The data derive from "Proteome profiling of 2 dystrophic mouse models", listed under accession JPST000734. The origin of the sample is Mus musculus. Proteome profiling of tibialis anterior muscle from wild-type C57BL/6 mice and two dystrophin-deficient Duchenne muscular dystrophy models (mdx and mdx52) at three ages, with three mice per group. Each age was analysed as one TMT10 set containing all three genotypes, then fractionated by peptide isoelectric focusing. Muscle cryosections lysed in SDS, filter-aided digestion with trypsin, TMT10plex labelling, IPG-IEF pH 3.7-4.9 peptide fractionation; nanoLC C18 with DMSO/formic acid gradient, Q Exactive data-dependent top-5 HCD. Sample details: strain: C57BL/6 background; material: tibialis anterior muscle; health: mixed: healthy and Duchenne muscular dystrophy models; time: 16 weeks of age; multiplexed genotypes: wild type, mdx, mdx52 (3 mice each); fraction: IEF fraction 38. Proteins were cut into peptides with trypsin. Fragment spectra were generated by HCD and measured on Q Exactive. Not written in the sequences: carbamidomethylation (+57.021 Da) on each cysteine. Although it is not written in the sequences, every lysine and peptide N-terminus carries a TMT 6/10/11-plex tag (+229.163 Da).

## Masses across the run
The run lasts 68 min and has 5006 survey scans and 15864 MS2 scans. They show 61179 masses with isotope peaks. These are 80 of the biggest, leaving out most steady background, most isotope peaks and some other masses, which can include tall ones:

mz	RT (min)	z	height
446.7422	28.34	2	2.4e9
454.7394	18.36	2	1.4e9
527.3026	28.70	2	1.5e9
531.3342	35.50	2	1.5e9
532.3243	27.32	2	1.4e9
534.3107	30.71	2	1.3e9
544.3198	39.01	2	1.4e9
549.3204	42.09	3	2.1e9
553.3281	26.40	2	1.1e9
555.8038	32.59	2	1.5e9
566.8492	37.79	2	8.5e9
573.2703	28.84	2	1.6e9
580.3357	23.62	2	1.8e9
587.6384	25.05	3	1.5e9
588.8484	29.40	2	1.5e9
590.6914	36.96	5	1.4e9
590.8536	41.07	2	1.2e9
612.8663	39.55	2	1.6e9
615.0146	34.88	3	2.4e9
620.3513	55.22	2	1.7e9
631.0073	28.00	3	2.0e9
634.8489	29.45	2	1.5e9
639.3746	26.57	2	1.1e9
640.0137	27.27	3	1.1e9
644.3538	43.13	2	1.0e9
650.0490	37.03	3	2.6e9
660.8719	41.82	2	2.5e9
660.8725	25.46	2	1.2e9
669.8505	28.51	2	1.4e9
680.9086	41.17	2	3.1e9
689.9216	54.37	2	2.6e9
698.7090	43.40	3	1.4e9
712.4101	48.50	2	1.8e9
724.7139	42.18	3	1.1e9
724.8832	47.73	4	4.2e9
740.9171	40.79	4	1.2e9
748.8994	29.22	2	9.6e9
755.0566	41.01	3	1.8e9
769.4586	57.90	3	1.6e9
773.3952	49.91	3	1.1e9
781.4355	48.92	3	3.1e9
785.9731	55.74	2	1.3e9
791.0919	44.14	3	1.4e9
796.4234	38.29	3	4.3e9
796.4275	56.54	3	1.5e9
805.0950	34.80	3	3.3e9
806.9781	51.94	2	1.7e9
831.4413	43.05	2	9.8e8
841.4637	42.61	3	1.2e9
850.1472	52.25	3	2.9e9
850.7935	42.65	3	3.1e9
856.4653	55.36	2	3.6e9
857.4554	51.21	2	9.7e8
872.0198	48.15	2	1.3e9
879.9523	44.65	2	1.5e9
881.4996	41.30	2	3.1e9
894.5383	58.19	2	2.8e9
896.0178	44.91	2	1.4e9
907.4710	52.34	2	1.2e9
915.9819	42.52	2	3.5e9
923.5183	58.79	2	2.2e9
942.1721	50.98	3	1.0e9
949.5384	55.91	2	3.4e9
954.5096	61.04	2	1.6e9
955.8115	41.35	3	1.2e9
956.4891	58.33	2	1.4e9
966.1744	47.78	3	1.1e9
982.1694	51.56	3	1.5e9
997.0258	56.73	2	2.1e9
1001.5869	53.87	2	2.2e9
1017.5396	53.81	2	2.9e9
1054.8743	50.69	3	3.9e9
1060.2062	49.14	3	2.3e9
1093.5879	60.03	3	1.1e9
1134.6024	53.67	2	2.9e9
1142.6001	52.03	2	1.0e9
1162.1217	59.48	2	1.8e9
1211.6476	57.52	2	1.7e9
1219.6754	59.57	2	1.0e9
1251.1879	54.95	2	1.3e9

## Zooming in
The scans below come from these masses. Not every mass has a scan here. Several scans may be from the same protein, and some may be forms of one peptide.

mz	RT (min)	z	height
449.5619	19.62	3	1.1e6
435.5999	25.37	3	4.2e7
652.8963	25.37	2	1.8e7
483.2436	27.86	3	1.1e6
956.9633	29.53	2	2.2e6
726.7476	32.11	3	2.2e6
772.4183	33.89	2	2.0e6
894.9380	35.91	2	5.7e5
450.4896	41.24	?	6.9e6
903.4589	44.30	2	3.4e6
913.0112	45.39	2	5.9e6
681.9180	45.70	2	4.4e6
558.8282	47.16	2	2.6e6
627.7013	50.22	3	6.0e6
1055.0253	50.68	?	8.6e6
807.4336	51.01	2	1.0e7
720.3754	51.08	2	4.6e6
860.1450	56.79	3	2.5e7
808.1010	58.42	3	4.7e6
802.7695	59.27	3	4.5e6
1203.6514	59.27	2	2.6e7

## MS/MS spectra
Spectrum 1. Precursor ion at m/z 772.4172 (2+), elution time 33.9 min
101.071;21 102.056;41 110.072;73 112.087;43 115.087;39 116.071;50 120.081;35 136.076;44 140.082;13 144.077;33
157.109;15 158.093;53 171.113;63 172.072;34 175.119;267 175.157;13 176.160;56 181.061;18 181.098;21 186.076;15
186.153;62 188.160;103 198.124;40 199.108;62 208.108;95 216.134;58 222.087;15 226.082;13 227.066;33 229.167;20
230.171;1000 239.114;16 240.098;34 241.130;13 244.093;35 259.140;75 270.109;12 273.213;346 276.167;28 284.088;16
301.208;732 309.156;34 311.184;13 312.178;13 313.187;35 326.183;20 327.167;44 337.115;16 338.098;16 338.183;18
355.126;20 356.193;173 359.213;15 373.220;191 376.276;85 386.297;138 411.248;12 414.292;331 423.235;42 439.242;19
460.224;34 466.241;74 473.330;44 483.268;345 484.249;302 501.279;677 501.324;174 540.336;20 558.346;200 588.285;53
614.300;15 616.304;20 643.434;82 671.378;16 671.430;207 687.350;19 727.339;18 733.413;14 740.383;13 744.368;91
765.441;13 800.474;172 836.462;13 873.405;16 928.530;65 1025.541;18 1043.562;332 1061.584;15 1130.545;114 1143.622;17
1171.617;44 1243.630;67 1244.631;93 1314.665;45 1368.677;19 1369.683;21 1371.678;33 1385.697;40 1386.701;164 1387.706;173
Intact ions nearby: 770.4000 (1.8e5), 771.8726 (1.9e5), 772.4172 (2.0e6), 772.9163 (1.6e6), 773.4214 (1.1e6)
Putative IDs:
#1 AISGLEQDQPTR | 99%
From: Zinc finger protein ZPR1 (Zpr1, Q62384)
Assigned peaks:
175.119 → y1
276.167 → y2
373.220 → y3
501.279 → y4
616.304 → y5
744.368 → y6
873.405 → y7
1130.545 → y10
1243.630 → y11
301.208 → b1
414.292 → b2
501.324 → b3
558.346 → b4
671.430 → b5
800.474 → b6
928.530 → b7
1043.562 → b8
1171.617 → b9
157.109 → y1-H2O
158.093 → y1-NH3
259.140 → y2-NH3
356.193 → y3-NH3
483.268 → y4-H2O
484.249 → y4-NH3
727.339 → y6-NH3
540.336 → b4-H2O
1025.541 → b8-H2O
273.213 → a1
386.297 → a2
473.330 → a3
643.434 → a5
1143.622 → a9
171.113 → int(GL)
181.098 → int(PT-H2O)
199.108 → int(PT)
244.093 → int(QD)
309.156 → int(QPT-H2O)
327.167 → int(QPT)
101.071 → immonium Q
102.056 → immonium E
112.087 → immonium R-NH3
230.171 → cleaved tag
1244.631 → y11 M+1

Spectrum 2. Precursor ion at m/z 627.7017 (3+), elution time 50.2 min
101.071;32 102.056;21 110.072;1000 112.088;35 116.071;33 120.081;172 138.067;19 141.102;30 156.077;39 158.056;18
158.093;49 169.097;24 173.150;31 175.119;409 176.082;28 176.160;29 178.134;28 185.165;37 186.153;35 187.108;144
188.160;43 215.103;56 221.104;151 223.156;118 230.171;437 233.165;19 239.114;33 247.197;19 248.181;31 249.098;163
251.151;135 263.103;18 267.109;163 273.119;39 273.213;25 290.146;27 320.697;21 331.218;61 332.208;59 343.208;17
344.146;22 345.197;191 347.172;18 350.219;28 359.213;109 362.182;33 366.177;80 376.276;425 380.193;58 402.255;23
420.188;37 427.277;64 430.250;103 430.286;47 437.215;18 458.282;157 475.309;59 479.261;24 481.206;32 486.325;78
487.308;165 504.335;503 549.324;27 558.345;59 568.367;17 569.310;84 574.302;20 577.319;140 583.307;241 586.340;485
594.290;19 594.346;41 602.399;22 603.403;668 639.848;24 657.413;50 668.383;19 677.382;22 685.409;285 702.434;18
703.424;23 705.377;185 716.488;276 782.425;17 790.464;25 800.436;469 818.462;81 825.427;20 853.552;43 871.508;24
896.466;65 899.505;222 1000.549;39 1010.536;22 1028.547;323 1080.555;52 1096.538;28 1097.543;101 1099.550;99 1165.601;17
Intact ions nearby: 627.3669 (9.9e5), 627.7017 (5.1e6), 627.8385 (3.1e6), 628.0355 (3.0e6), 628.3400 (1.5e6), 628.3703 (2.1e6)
Putative IDs:
#1 DLQVN[Deamidated]VEHLVQK | 99%
From: ATP-dependent 6-phosphofructokinase, muscle type (Pfkm, P47857)
Assigned peaks:
376.276 → y1
504.335 → y2
603.403 → y3
716.488 → y4
853.552 → y5
427.277 → y5++
345.197 → b1
458.282 → b2
586.340 → b3
685.409 → b4
800.436 → b5
899.505 → b6
1028.547 → b7
1165.601 → b8
583.307 → b8++
639.848 → b9++
486.325 → y2-H2O
487.308 → y2-NH3
569.310 → b3-NH3
668.383 → b4-NH3
782.425 → b5-H2O
1010.536 → b7-H2O
574.302 → b8-H2O++
430.286 → a2
558.345 → a3
657.413 → a4
871.508 → a6
1000.549 → a7
187.108 → int(VN[Deamidated]-CO)
215.103 → int(VN[Deamidated])
223.156 → int(HL-CO)
239.114 → int(EH-CO)
249.098 → int(EH-H2O)
251.151 → int(HL)
267.109 → int(EH)
344.146 → int(N[Deamidated]VE)
350.219 → int(HLV)
362.182 → int(EHL-H2O)
366.177 → int(VEH)
380.193 → int(EHL)
479.261 → int(VEHL)
481.206 → int(N[Deamidated]VEH)
101.071 → immonium Q
102.056 → immonium E
110.072 → immonium H
230.171 → cleaved tag

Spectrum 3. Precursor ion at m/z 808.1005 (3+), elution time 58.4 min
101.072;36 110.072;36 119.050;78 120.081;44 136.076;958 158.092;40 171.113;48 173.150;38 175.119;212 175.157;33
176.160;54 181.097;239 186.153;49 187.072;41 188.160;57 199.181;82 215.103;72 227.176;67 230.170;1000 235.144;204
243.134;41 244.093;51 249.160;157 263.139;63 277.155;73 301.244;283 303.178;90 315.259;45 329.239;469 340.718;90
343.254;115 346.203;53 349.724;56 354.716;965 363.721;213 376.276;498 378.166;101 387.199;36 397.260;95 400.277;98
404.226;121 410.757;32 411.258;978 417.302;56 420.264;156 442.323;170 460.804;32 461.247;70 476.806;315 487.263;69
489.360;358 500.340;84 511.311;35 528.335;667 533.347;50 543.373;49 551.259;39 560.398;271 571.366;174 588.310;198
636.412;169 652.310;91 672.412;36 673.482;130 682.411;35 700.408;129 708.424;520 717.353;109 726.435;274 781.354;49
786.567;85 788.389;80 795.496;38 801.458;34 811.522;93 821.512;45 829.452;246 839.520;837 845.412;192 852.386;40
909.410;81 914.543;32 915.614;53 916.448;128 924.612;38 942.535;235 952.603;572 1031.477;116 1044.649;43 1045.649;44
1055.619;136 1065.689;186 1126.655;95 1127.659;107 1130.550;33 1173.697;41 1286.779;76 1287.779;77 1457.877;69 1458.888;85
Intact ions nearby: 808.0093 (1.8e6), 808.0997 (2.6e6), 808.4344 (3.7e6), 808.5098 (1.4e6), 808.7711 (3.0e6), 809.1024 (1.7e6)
Putative IDs:
#1 IGQPTLLLYVDAGAETM[Oxidation]TQR | 99%
From: Adenylate kinase isoenzyme 1 (Ak1, Q9R0Y5)
Assigned peaks:
175.119 → y1
303.178 → y2
404.226 → y3
551.259 → y4
652.310 → y5
781.354 → y6
852.386 → y7
909.410 → y8
343.254 → b1
400.277 → b2
528.335 → b3
726.435 → b5
839.520 → b6
952.603 → b7
1065.689 → b8
158.092 → y1-NH3
387.199 → y3-NH3
487.263 → y4-CH4SO
588.310 → y5-CH4SO
717.353 → y6-CH4SO
788.389 → y7-CH4SO
845.412 → y8-CH4SO
916.448 → y9-CH4SO
1031.477 → y10-CH4SO
1130.550 → y11-CH4SO
511.311 → b3-NH3
708.424 → b5-H2O
821.512 → b6-H2O
315.259 → a1
500.340 → a3
811.522 → a6
924.612 → a7
244.093 → int(DAG)
378.166 → int(YVD)
101.072 → immonium Q
136.076 → immonium Y
230.170 → cleaved tag

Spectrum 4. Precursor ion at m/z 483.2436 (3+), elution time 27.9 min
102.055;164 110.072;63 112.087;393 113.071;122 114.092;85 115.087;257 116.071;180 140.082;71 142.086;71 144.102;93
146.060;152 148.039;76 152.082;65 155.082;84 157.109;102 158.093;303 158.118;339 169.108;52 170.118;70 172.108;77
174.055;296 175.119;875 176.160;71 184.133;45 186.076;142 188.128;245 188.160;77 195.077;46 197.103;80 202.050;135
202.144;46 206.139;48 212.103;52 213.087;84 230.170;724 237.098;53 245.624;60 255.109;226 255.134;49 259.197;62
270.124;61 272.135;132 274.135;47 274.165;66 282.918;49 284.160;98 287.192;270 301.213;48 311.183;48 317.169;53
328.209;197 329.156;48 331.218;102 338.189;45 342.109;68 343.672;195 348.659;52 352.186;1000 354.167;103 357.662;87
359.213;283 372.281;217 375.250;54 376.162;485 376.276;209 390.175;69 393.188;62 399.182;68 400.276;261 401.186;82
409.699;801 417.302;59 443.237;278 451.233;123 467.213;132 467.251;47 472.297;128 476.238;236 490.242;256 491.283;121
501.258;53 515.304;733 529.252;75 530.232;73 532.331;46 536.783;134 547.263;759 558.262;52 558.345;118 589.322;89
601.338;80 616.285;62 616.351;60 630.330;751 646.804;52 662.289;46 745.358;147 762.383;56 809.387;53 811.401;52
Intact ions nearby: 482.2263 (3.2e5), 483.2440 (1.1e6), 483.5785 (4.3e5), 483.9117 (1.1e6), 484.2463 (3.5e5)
Putative IDs:
#1 GLDDDRGPW[Dioxidation]R | 90%
From: Eukaryotic translation initiation factor 3 subunit A (Eif3a, P23116)
Assigned peaks:
175.119 → y1
393.188 → y2
490.242 → y3
245.624 → y3++
547.263 → y4
274.135 → y4++
352.186 → y5++
409.699 → y6++
467.213 → y7++
287.192 → b1
400.276 → b2
515.304 → b3
630.330 → b4
745.358 → b5
451.233 → b6++
157.109 → y1-H2O
158.093 → y1-NH3
376.162 → y2-NH3
529.252 → y4-H2O
530.232 → y4-NH3
343.672 → y5-NH3++
401.186 → y6-NH3++
259.197 → a1
372.281 → a2
155.082 → int(GP)
272.135 → int(DR)
311.183 → int(RGP)
329.156 → int(DRG)
112.087 → immonium R-NH3
230.170 → cleaved tag

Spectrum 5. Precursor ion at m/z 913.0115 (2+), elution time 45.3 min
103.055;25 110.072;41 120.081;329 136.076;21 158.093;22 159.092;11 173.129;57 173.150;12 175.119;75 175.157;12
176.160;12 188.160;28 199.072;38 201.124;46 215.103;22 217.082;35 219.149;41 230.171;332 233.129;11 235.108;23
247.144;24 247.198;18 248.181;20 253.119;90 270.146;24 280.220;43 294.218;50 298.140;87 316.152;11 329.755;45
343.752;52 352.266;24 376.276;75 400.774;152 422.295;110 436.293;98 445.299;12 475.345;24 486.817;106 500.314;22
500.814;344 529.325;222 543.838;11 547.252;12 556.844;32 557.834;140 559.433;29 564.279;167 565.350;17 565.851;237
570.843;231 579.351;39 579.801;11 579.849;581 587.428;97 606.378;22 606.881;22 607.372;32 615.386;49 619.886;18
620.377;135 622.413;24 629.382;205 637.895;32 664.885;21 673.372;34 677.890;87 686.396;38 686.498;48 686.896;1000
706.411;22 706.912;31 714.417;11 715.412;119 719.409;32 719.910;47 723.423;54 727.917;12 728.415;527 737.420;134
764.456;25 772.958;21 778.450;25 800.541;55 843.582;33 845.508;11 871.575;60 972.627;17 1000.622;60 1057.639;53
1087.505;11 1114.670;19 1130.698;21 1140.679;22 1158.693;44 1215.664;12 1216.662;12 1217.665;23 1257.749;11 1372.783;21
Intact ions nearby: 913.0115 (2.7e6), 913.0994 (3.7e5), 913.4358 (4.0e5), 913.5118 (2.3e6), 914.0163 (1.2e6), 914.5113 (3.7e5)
Putative IDs:
#1 KVNAEGTVDTVFS | 99%
From: Adenylate kinase isoenzyme 1 (Ak1, Q9R0Y5)
Assigned peaks:
253.119 → y2
587.428 → b1
686.498 → b2
800.541 → b3
871.575 → b4
1000.622 → b5
1057.639 → b6
529.325 → b6++
1158.693 → b7
579.849 → b7++
1257.749 → b8
629.382 → b8++
1372.783 → b9
686.896 → b9++
737.420 → b10++
235.108 → y2-H2O
1140.679 → b7-H2O
570.843 → b7-H2O++
620.377 → b8-H2O++
677.890 → b9-H2O++
728.415 → b10-H2O++
559.433 → a1
843.582 → a4
972.627 → a5
1130.698 → a7
173.129 → int(TV-CO)
199.072 → int(DT-H2O)
201.124 → int(TV)
215.103 → int(VD)
217.082 → int(DT)
219.149 → int(VF-CO)
247.144 → int(VF)
298.140 → int(TVD-H2O)
316.152 → int(TVD)
120.081 → immonium F
230.171 → cleaved tag

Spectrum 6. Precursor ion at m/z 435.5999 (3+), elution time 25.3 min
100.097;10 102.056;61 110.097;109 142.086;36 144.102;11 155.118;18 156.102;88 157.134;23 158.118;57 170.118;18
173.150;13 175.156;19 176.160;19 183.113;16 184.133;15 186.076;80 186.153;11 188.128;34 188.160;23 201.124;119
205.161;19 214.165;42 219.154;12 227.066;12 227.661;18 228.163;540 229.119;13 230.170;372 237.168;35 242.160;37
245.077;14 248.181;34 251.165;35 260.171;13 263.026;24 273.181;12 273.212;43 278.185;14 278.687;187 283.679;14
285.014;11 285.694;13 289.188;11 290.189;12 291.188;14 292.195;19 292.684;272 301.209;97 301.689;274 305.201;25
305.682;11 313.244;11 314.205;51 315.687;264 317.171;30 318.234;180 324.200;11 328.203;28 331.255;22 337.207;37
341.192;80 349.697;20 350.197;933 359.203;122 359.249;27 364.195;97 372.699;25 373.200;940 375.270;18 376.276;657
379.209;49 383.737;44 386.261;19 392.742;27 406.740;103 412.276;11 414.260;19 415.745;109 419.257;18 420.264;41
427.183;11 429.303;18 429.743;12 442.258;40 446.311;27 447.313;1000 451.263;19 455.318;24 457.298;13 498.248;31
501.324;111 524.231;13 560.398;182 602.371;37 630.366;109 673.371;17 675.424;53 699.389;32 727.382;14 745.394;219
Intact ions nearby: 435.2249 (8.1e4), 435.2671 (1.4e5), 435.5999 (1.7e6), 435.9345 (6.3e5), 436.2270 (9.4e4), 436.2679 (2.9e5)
Putative IDs:
#1 SIAEDLAK | 99%
From: AKNA domain containing 1 (Aknad1, E9Q8N6)
Assigned peaks:
376.276 → y1
447.313 → y2
560.398 → y3
675.424 → y4
501.324 → b3
630.366 → b4
745.394 → b5
359.249 → y1-NH3
429.303 → y2-H2O
429.743 → y6-NH3++
412.276 → b2-H2O
727.382 → b5-H2O
602.371 → a4
102.056 → immonium E
230.170 → cleaved tag

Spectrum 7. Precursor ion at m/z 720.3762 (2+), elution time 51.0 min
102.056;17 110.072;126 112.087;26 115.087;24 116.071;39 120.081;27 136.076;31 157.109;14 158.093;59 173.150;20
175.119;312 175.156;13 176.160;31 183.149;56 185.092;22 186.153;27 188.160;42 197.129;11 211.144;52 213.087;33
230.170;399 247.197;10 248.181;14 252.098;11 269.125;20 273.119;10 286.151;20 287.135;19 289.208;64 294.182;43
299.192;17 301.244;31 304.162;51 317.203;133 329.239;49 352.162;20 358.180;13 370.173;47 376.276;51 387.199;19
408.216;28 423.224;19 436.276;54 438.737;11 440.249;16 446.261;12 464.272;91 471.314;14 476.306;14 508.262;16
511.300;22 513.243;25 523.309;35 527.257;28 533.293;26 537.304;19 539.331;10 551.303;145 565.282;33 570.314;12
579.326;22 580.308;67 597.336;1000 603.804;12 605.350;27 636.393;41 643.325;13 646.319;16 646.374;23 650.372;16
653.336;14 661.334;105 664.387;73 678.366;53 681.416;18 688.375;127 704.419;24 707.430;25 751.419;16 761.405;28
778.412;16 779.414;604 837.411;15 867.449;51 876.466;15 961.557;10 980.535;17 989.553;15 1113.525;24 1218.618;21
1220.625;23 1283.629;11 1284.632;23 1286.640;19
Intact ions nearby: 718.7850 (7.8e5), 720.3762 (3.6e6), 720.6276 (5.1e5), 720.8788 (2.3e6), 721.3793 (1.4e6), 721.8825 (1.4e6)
Putative IDs:
#1 SFSLDPLM[Oxidation]ER | 99%
From: Tensin-2 (Tns2, Q8CGB6)
Assigned peaks:
175.119 → y1
304.162 → y2
661.334 → y5
317.203 → b1
464.272 → b2
551.303 → b3
664.387 → b4
779.414 → b5
876.466 → b6
989.553 → b7
157.109 → y1-H2O
158.093 → y1-NH3
286.151 → y2-H2O
287.135 → y2-NH3
387.199 → y3-CH4SO
597.336 → y5-CH4SO
643.325 → y5-H2O
446.261 → b2-H2O
533.293 → b3-H2O
646.374 → b4-H2O
761.405 → b5-H2O
289.208 → a1
436.276 → a2
523.309 → a3
636.393 → a4
751.419 → a5
961.557 → a7
688.375 → p-CH4SO++
358.180 → int(PLM[Oxidation])
102.056 → immonium E
112.087 → immonium R-NH3
120.081 → immonium F
230.170 → cleaved tag

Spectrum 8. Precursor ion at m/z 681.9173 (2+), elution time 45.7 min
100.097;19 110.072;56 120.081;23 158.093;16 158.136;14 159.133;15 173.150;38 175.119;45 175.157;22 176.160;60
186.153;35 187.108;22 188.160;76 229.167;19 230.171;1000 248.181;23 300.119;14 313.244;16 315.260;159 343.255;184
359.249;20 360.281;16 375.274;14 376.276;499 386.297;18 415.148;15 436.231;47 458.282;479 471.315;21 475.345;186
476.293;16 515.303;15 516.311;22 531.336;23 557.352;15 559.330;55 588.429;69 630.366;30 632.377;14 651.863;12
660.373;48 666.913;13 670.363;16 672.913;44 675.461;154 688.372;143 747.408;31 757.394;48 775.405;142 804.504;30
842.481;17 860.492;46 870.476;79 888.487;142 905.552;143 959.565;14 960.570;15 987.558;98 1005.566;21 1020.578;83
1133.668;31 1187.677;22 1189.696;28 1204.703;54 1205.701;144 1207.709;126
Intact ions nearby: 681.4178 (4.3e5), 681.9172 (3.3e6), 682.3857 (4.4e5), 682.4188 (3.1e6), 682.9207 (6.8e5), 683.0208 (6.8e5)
Putative IDs:
#1 LDTESLVK | 99%
From: Huntingtin (Htt, P42859)
Assigned peaks:
376.276 → y1
475.345 → y2
588.429 → y3
675.461 → y4
804.504 → y5
905.552 → y6
1020.578 → y7
343.255 → b1
458.282 → b2
559.330 → b3
688.372 → b4
775.405 → b5
888.487 → b6
987.558 → b7
359.249 → y1-NH3
670.363 → b4-H2O
757.394 → b5-H2O
870.476 → b6-H2O
315.260 → a1
531.336 → a3
660.373 → a4
747.408 → a5
860.492 → a6
959.565 → a7
672.913 → p-H2O++
230.171 → cleaved tag
960.570 → a7 M+1

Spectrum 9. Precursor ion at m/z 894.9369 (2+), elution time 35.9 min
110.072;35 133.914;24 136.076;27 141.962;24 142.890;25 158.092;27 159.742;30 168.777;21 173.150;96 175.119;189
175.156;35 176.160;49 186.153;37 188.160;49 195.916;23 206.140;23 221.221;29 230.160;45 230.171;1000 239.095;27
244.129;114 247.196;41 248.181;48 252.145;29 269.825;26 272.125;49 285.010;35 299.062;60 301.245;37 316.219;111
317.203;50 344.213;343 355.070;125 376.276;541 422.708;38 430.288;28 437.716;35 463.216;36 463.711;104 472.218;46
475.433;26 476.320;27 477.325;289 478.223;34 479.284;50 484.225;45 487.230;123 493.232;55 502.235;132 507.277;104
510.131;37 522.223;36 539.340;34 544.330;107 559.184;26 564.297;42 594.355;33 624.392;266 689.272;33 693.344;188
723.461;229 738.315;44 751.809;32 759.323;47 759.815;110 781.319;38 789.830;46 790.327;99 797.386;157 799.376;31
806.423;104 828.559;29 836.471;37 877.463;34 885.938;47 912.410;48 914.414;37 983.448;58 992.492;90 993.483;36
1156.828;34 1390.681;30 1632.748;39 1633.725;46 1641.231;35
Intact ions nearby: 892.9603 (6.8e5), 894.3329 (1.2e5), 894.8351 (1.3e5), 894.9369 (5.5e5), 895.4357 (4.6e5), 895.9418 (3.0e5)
Putative IDs:
#1 NYGELADCCTK | 99%
From: Albumin (Alb, P07724)
Assigned peaks:
376.276 → y1
477.325 → y2
797.386 → y4
912.410 → y5
983.448 → y6
344.213 → b1
507.277 → b2
564.297 → b3
693.344 → b4
806.423 → b5
877.463 → b6
992.492 → b7
316.219 → a1
479.284 → a2
885.938 → p-H2O++
463.216 → int(YGEL)
136.076 → immonium Y
230.171 → cleaved tag

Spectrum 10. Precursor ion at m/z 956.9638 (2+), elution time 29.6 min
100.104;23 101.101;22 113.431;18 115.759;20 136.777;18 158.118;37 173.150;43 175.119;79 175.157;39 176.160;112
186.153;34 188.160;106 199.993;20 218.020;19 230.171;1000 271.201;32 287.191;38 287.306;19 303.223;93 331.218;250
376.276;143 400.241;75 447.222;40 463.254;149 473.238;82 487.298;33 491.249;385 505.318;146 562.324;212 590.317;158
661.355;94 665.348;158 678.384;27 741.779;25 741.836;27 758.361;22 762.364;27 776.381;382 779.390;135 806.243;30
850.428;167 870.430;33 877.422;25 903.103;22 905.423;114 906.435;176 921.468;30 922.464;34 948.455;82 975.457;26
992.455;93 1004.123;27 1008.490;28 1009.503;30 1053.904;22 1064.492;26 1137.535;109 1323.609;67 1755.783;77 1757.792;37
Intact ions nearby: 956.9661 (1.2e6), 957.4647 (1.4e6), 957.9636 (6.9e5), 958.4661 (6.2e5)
Putative IDs: unknown

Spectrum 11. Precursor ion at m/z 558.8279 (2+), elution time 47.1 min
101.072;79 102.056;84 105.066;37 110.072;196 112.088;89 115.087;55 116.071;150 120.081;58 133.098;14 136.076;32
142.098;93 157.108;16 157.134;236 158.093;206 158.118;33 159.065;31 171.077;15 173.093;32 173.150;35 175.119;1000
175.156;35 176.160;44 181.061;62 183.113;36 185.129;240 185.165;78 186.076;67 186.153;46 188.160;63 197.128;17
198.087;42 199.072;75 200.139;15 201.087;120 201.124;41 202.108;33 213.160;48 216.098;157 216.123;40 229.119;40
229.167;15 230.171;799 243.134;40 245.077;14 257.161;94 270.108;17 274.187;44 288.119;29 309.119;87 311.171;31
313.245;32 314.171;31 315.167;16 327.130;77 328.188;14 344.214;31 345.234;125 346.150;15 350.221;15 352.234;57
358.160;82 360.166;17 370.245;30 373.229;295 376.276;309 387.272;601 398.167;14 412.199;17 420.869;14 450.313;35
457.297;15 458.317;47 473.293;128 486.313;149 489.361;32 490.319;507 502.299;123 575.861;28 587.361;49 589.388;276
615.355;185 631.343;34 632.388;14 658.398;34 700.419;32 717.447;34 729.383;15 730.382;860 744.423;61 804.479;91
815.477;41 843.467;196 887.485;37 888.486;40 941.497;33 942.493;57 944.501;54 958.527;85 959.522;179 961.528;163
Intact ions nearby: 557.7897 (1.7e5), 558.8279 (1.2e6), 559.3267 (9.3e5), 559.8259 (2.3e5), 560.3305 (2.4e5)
Putative IDs:
#1 E[Methyl]LEDLVR | 90%
From: NAD-dependent protein deacetylase sirtuin-2 (Sirt2, Q8VDQ8)
Assigned peaks:
175.119 → y1
274.187 → y2
387.272 → y3
502.299 → y4
631.343 → y5
744.423 → y6
373.229 → b1
486.313 → b2
615.355 → b3
730.382 → b4
843.467 → b5
157.108 → y1-H2O
158.093 → y1-NH3
257.161 → y2-NH3
370.245 → y3-NH3
345.234 → a1
458.317 → a2
587.361 → a3
815.477 → a5
328.188 → int(DLV)
358.160 → int(LED)
102.056 → immonium E
112.088 → immonium R-NH3
230.171 → cleaved tag

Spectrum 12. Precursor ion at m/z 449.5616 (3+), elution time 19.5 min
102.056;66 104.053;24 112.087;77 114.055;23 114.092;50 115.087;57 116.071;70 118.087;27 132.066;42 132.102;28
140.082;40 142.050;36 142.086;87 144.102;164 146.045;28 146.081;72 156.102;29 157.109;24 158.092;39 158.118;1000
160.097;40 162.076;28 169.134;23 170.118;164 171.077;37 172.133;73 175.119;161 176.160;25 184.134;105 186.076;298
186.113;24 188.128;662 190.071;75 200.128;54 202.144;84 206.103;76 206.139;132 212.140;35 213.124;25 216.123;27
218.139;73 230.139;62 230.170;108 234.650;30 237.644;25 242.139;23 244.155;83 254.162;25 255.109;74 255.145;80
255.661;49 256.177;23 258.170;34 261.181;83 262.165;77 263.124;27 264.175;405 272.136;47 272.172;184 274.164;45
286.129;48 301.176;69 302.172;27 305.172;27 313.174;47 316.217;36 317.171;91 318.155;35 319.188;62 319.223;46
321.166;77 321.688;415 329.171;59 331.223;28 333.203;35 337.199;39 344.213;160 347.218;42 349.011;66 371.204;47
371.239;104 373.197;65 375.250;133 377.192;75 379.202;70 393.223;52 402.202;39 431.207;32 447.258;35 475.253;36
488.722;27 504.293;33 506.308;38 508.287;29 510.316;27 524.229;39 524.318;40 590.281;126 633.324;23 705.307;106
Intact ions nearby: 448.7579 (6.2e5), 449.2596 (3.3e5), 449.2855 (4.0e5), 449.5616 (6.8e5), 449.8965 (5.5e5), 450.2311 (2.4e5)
Putative IDs:
#1 NMDDDRVPR | 99%
From: Eukaryotic translation initiation factor 3 subunit A (Eif3a, P23116)
Assigned peaks:
175.119 → y1
272.172 → y2
371.239 → y3
264.175 → y4++
321.688 → y5++
379.202 → y6++
344.213 → b1
475.253 → b2
590.281 → b3
705.307 → b4
488.722 → b6++
157.109 → y1-H2O
158.092 → y1-NH3
254.162 → y2-H2O
255.145 → y2-NH3
510.316 → y4-NH3
255.661 → y4-NH3++
313.174 → y5-NH3++
316.217 → a1
447.258 → a2
371.204 → int(DRV)
104.053 → immonium M
112.087 → immonium R-NH3
230.170 → cleaved tag

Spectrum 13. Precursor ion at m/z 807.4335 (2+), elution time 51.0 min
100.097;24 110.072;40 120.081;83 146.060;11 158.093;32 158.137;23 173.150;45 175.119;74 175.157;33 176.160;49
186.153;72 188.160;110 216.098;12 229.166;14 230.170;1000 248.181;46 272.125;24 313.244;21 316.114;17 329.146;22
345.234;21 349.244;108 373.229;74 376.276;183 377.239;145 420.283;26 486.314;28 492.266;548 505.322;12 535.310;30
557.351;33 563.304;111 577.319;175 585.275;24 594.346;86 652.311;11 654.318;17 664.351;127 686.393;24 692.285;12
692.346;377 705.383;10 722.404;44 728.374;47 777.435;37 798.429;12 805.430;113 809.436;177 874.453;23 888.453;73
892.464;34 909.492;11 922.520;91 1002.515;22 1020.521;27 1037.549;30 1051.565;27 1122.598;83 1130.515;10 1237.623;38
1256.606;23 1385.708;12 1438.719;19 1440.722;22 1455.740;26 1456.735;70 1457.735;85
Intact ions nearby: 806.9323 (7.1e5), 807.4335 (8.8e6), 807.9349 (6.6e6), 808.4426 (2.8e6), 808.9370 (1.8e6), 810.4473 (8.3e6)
Putative IDs:
#1 FDAEISQW[Dioxidation]K | 90%
From: E3 SUMO-protein ligase RanBP2 (Ranbp2, Q9ERU9)
Assigned peaks:
376.276 → y1
594.346 → y2
722.404 → y3
809.436 → y4
922.520 → y5
1051.565 → y6
1122.598 → y7
1237.623 → y8
377.239 → b1
492.266 → b2
563.304 → b3
692.346 → b4
805.430 → b5
892.464 → b6
1020.521 → b7
577.319 → y2-NH3
705.383 → y3-NH3
874.453 → b6-H2O
1002.515 → b7-H2O
349.244 → a1
535.310 → a3
664.351 → a4
777.435 → a5
798.429 → p-H2O++
216.098 → int(SQ)
316.114 → int(DAE)
120.081 → immonium F
230.170 → cleaved tag

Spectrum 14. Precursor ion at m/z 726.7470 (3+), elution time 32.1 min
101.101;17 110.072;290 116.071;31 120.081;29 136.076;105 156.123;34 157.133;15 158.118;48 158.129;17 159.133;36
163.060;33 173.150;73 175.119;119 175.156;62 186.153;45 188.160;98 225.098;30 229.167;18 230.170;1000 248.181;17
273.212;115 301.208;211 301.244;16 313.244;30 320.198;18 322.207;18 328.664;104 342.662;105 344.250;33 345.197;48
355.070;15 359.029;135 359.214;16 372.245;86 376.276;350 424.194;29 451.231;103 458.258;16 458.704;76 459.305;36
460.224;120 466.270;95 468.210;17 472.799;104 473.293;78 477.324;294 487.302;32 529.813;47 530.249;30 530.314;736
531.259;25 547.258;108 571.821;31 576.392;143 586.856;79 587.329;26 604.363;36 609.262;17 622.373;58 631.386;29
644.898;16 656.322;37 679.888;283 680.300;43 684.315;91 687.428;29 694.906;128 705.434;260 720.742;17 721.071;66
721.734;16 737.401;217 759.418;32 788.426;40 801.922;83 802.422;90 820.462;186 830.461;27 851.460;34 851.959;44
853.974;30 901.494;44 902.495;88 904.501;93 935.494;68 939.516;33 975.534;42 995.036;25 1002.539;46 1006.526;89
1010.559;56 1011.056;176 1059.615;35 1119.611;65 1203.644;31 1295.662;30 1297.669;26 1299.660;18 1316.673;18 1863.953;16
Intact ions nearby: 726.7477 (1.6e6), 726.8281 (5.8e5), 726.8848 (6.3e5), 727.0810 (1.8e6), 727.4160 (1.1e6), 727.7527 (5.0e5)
Putative IDs:
#1 AATNKDIADDEVTK | 99%
From: Nesprin-1 (Syne1, Q6ZWR6)
Assigned peaks:
376.276 → y1
477.324 → y2
576.392 → y3
705.434 → y4
820.462 → y5
935.494 → y6
1006.526 → y7
1119.611 → y8
939.516 → y13++
301.208 → b1
372.245 → b2
473.293 → b3
472.799 → b5++
1059.615 → b6
530.314 → b6++
586.856 → b7++
622.373 → b8++
679.888 → b9++
737.401 → b10++
801.922 → b11++
851.460 → b12++
687.428 → y4-H2O
273.212 → a1
344.250 → a2
720.742 → p-H2O+++
721.071 → p-NH3+++
230.170 → cleaved tag
802.422 → b11++ M+1
851.959 → b12++ M+1

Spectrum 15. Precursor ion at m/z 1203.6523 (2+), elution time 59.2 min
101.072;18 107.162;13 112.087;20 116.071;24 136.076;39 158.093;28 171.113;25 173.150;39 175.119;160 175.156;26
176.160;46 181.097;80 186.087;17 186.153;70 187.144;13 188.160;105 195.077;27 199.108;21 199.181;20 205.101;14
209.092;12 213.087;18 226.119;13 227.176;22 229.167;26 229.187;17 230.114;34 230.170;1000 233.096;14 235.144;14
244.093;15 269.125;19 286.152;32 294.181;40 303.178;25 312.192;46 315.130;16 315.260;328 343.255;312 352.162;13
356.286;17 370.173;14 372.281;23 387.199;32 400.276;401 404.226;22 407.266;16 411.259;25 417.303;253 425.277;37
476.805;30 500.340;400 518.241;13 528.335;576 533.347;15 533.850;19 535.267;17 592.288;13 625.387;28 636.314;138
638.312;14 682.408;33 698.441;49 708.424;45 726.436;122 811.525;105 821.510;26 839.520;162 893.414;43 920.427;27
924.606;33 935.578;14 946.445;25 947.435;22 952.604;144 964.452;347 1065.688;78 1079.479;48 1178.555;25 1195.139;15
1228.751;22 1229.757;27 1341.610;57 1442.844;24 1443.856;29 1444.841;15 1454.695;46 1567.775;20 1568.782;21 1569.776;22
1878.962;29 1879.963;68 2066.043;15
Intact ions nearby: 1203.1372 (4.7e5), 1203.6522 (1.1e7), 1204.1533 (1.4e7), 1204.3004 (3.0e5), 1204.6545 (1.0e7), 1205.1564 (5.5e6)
Against scan 3, this peptide measures about 15.99 Da lighter. Recurring here: scan 3's b3, b5, b6, b7, b8, y1, y2 and y3. Shifted by that mass: that scan's y4 to 535.267, y5 to 636.314, y8 to 893.414.
Putative IDs:
#1 IGQPTLLLYVDAGAETMTQR | 99%
From: Adenylate kinase isoenzyme 1 (Ak1, Q9R0Y5)
Assigned peaks:
175.119 → y1
303.178 → y2
404.226 → y3
535.267 → y4
636.314 → y5
893.414 → y8
964.452 → y9
1079.479 → y10
1178.555 → y11
1341.610 → y12
1454.695 → y13
1567.775 → y14
1878.962 → y17
343.255 → b1
400.276 → b2
528.335 → b3
625.387 → b4
726.436 → b5
839.520 → b6
952.604 → b7
1065.688 → b8
1228.751 → b9
1442.844 → b11
158.093 → y1-NH3
286.152 → y2-NH3
387.199 → y3-NH3
518.241 → y4-NH3
946.445 → y9-H2O
708.424 → b5-H2O
821.510 → b6-H2O
935.578 → b7-NH3
315.260 → a1
372.281 → a2
500.340 → a3
698.441 → a5
811.525 → a6
924.606 → a7
1195.139 → p-NH3++
171.113 → int(PT-CO)
181.097 → int(PT-H2O)
186.087 → int(GQ)
199.108 → int(PT)
199.181 → int(LL-CO)
205.101 → int(TM-CO)
226.119 → int(QP)
227.176 → int(LL)
230.114 → int(TQ)
233.096 → int(TM)
244.093 → int(DAG)
294.181 → int(PTL-H2O)
312.192 → int(PTL)
315.130 → int(DAGA)
425.277 → int(PTLL)
101.072 → immonium Q
112.087 → immonium R-NH3
136.076 → immonium Y
230.170 → cleaved tag
1229.757 → b9 M+1
1443.856 → b11 M+1
1568.782 → y14 M+1
1569.776 → y14 M+2

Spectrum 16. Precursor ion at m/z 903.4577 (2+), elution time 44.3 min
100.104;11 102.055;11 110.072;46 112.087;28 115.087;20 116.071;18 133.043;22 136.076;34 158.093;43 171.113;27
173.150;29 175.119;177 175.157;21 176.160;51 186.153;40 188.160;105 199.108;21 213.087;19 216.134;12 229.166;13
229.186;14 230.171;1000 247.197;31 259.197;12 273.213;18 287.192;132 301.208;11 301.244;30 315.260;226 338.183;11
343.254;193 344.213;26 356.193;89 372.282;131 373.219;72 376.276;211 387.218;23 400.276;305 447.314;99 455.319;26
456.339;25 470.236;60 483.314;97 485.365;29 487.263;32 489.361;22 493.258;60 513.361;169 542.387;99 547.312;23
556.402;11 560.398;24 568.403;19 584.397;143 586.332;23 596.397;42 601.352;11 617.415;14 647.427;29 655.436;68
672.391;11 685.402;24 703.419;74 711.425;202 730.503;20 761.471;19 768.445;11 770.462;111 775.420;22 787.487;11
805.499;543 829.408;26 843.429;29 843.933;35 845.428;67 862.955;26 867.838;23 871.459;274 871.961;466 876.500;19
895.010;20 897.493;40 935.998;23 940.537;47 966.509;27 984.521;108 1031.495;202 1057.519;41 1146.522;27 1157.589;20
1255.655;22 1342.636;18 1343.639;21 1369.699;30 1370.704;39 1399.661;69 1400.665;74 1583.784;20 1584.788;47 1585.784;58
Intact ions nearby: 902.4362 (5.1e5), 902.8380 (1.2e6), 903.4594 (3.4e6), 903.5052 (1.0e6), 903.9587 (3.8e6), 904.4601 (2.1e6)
Putative IDs:
#1 IGM[Oxidation]IDGECVVNPTR | 99%
From: Polyribonucleotide nucleotidyltransferase 1, mitochondrial (Pnpt1, Q8K1R3)
Assigned peaks:
175.119 → y1
373.219 → y3
487.263 → y4
586.332 → y5
685.402 → y6
845.428 → y7
1031.495 → y9
1146.522 → y10
343.254 → b1
400.276 → b2
547.312 → b3
775.420 → b5
158.093 → y1-NH3
356.193 → y3-NH3
470.236 → y4-NH3
1342.636 → y12-CH4SO
1399.661 → y13-CH4SO
483.314 → b3-CH4SO
596.397 → b4-CH4SO
711.425 → b5-CH4SO
768.445 → b6-CH4SO
897.493 → b7-CH4SO
1057.519 → b8-CH4SO
1255.655 → b10-CH4SO
1369.699 → b11-CH4SO
315.260 → a1
372.282 → a2
871.459 → p-CH4SO++
102.055 → immonium E
112.087 → immonium R-NH3
133.043 → immonium C(cam)
230.171 → cleaved tag
871.961 → p-CH4SO++ M+1
1343.639 → y12-CH4SO M+1
1370.704 → b11-CH4SO M+1
1400.665 → y13-CH4SO M+1

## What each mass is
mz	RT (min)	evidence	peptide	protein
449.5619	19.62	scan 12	NMDDDRVPR	Eif3a
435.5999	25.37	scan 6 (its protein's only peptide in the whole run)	SIAEDLAK	Aknad1 (rests on one peptide)
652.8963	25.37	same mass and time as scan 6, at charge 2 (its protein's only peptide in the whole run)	SIAEDLAK	Aknad1 (rests on one peptide)
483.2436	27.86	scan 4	GLDDDRGPW[Dioxidation]R	Eif3a
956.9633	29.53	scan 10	not assigned	-
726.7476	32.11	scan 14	AATNKDIADDEVTK	Syne1
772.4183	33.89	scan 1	AISGLEQDQPTR	Zpr1
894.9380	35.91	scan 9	NYGELADCCTK	Alb
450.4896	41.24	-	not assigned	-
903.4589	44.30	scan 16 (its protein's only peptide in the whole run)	IGM[Oxidation]IDGECVVNPTR	Pnpt1 (rests on one peptide)
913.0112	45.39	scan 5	KVNAEGTVDTVFS	Ak1
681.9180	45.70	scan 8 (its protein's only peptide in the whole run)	LDTESLVK	Htt (rests on one peptide)
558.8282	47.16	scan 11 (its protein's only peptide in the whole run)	E[Methyl]LEDLVR	Sirt2 (rests on one peptide)
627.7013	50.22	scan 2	DLQVN[Deamidated]VEHLVQK	Pfkm
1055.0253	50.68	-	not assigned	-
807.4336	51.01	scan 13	FDAEISQW[Dioxidation]K	Ranbp2
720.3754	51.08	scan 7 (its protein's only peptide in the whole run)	SFSLDPLM[Oxidation]ER	Tns2 (rests on one peptide)
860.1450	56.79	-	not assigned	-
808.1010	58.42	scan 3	IGQPTLLLYVDAGAETM[Oxidation]TQR	Ak1
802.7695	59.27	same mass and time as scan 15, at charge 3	IGQPTLLLYVDAGAETMTQR	Ak1
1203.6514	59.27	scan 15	IGQPTLLLYVDAGAETMTQR	Ak1

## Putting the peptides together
- Scans 3, 5 and 15: 2 peptides of Adenylate kinase isoenzyme 1 (Ak1, Q9R0Y5). These scans cover residues 109-128 and 172-184 of its 194 residues.
- Scans 4 and 12: 2 peptides of Eukaryotic translation initiation factor 3 subunit A (Eif3a, P23116). These scans cover residues 1082-1091 and 1112-1120 of its 1344 residues.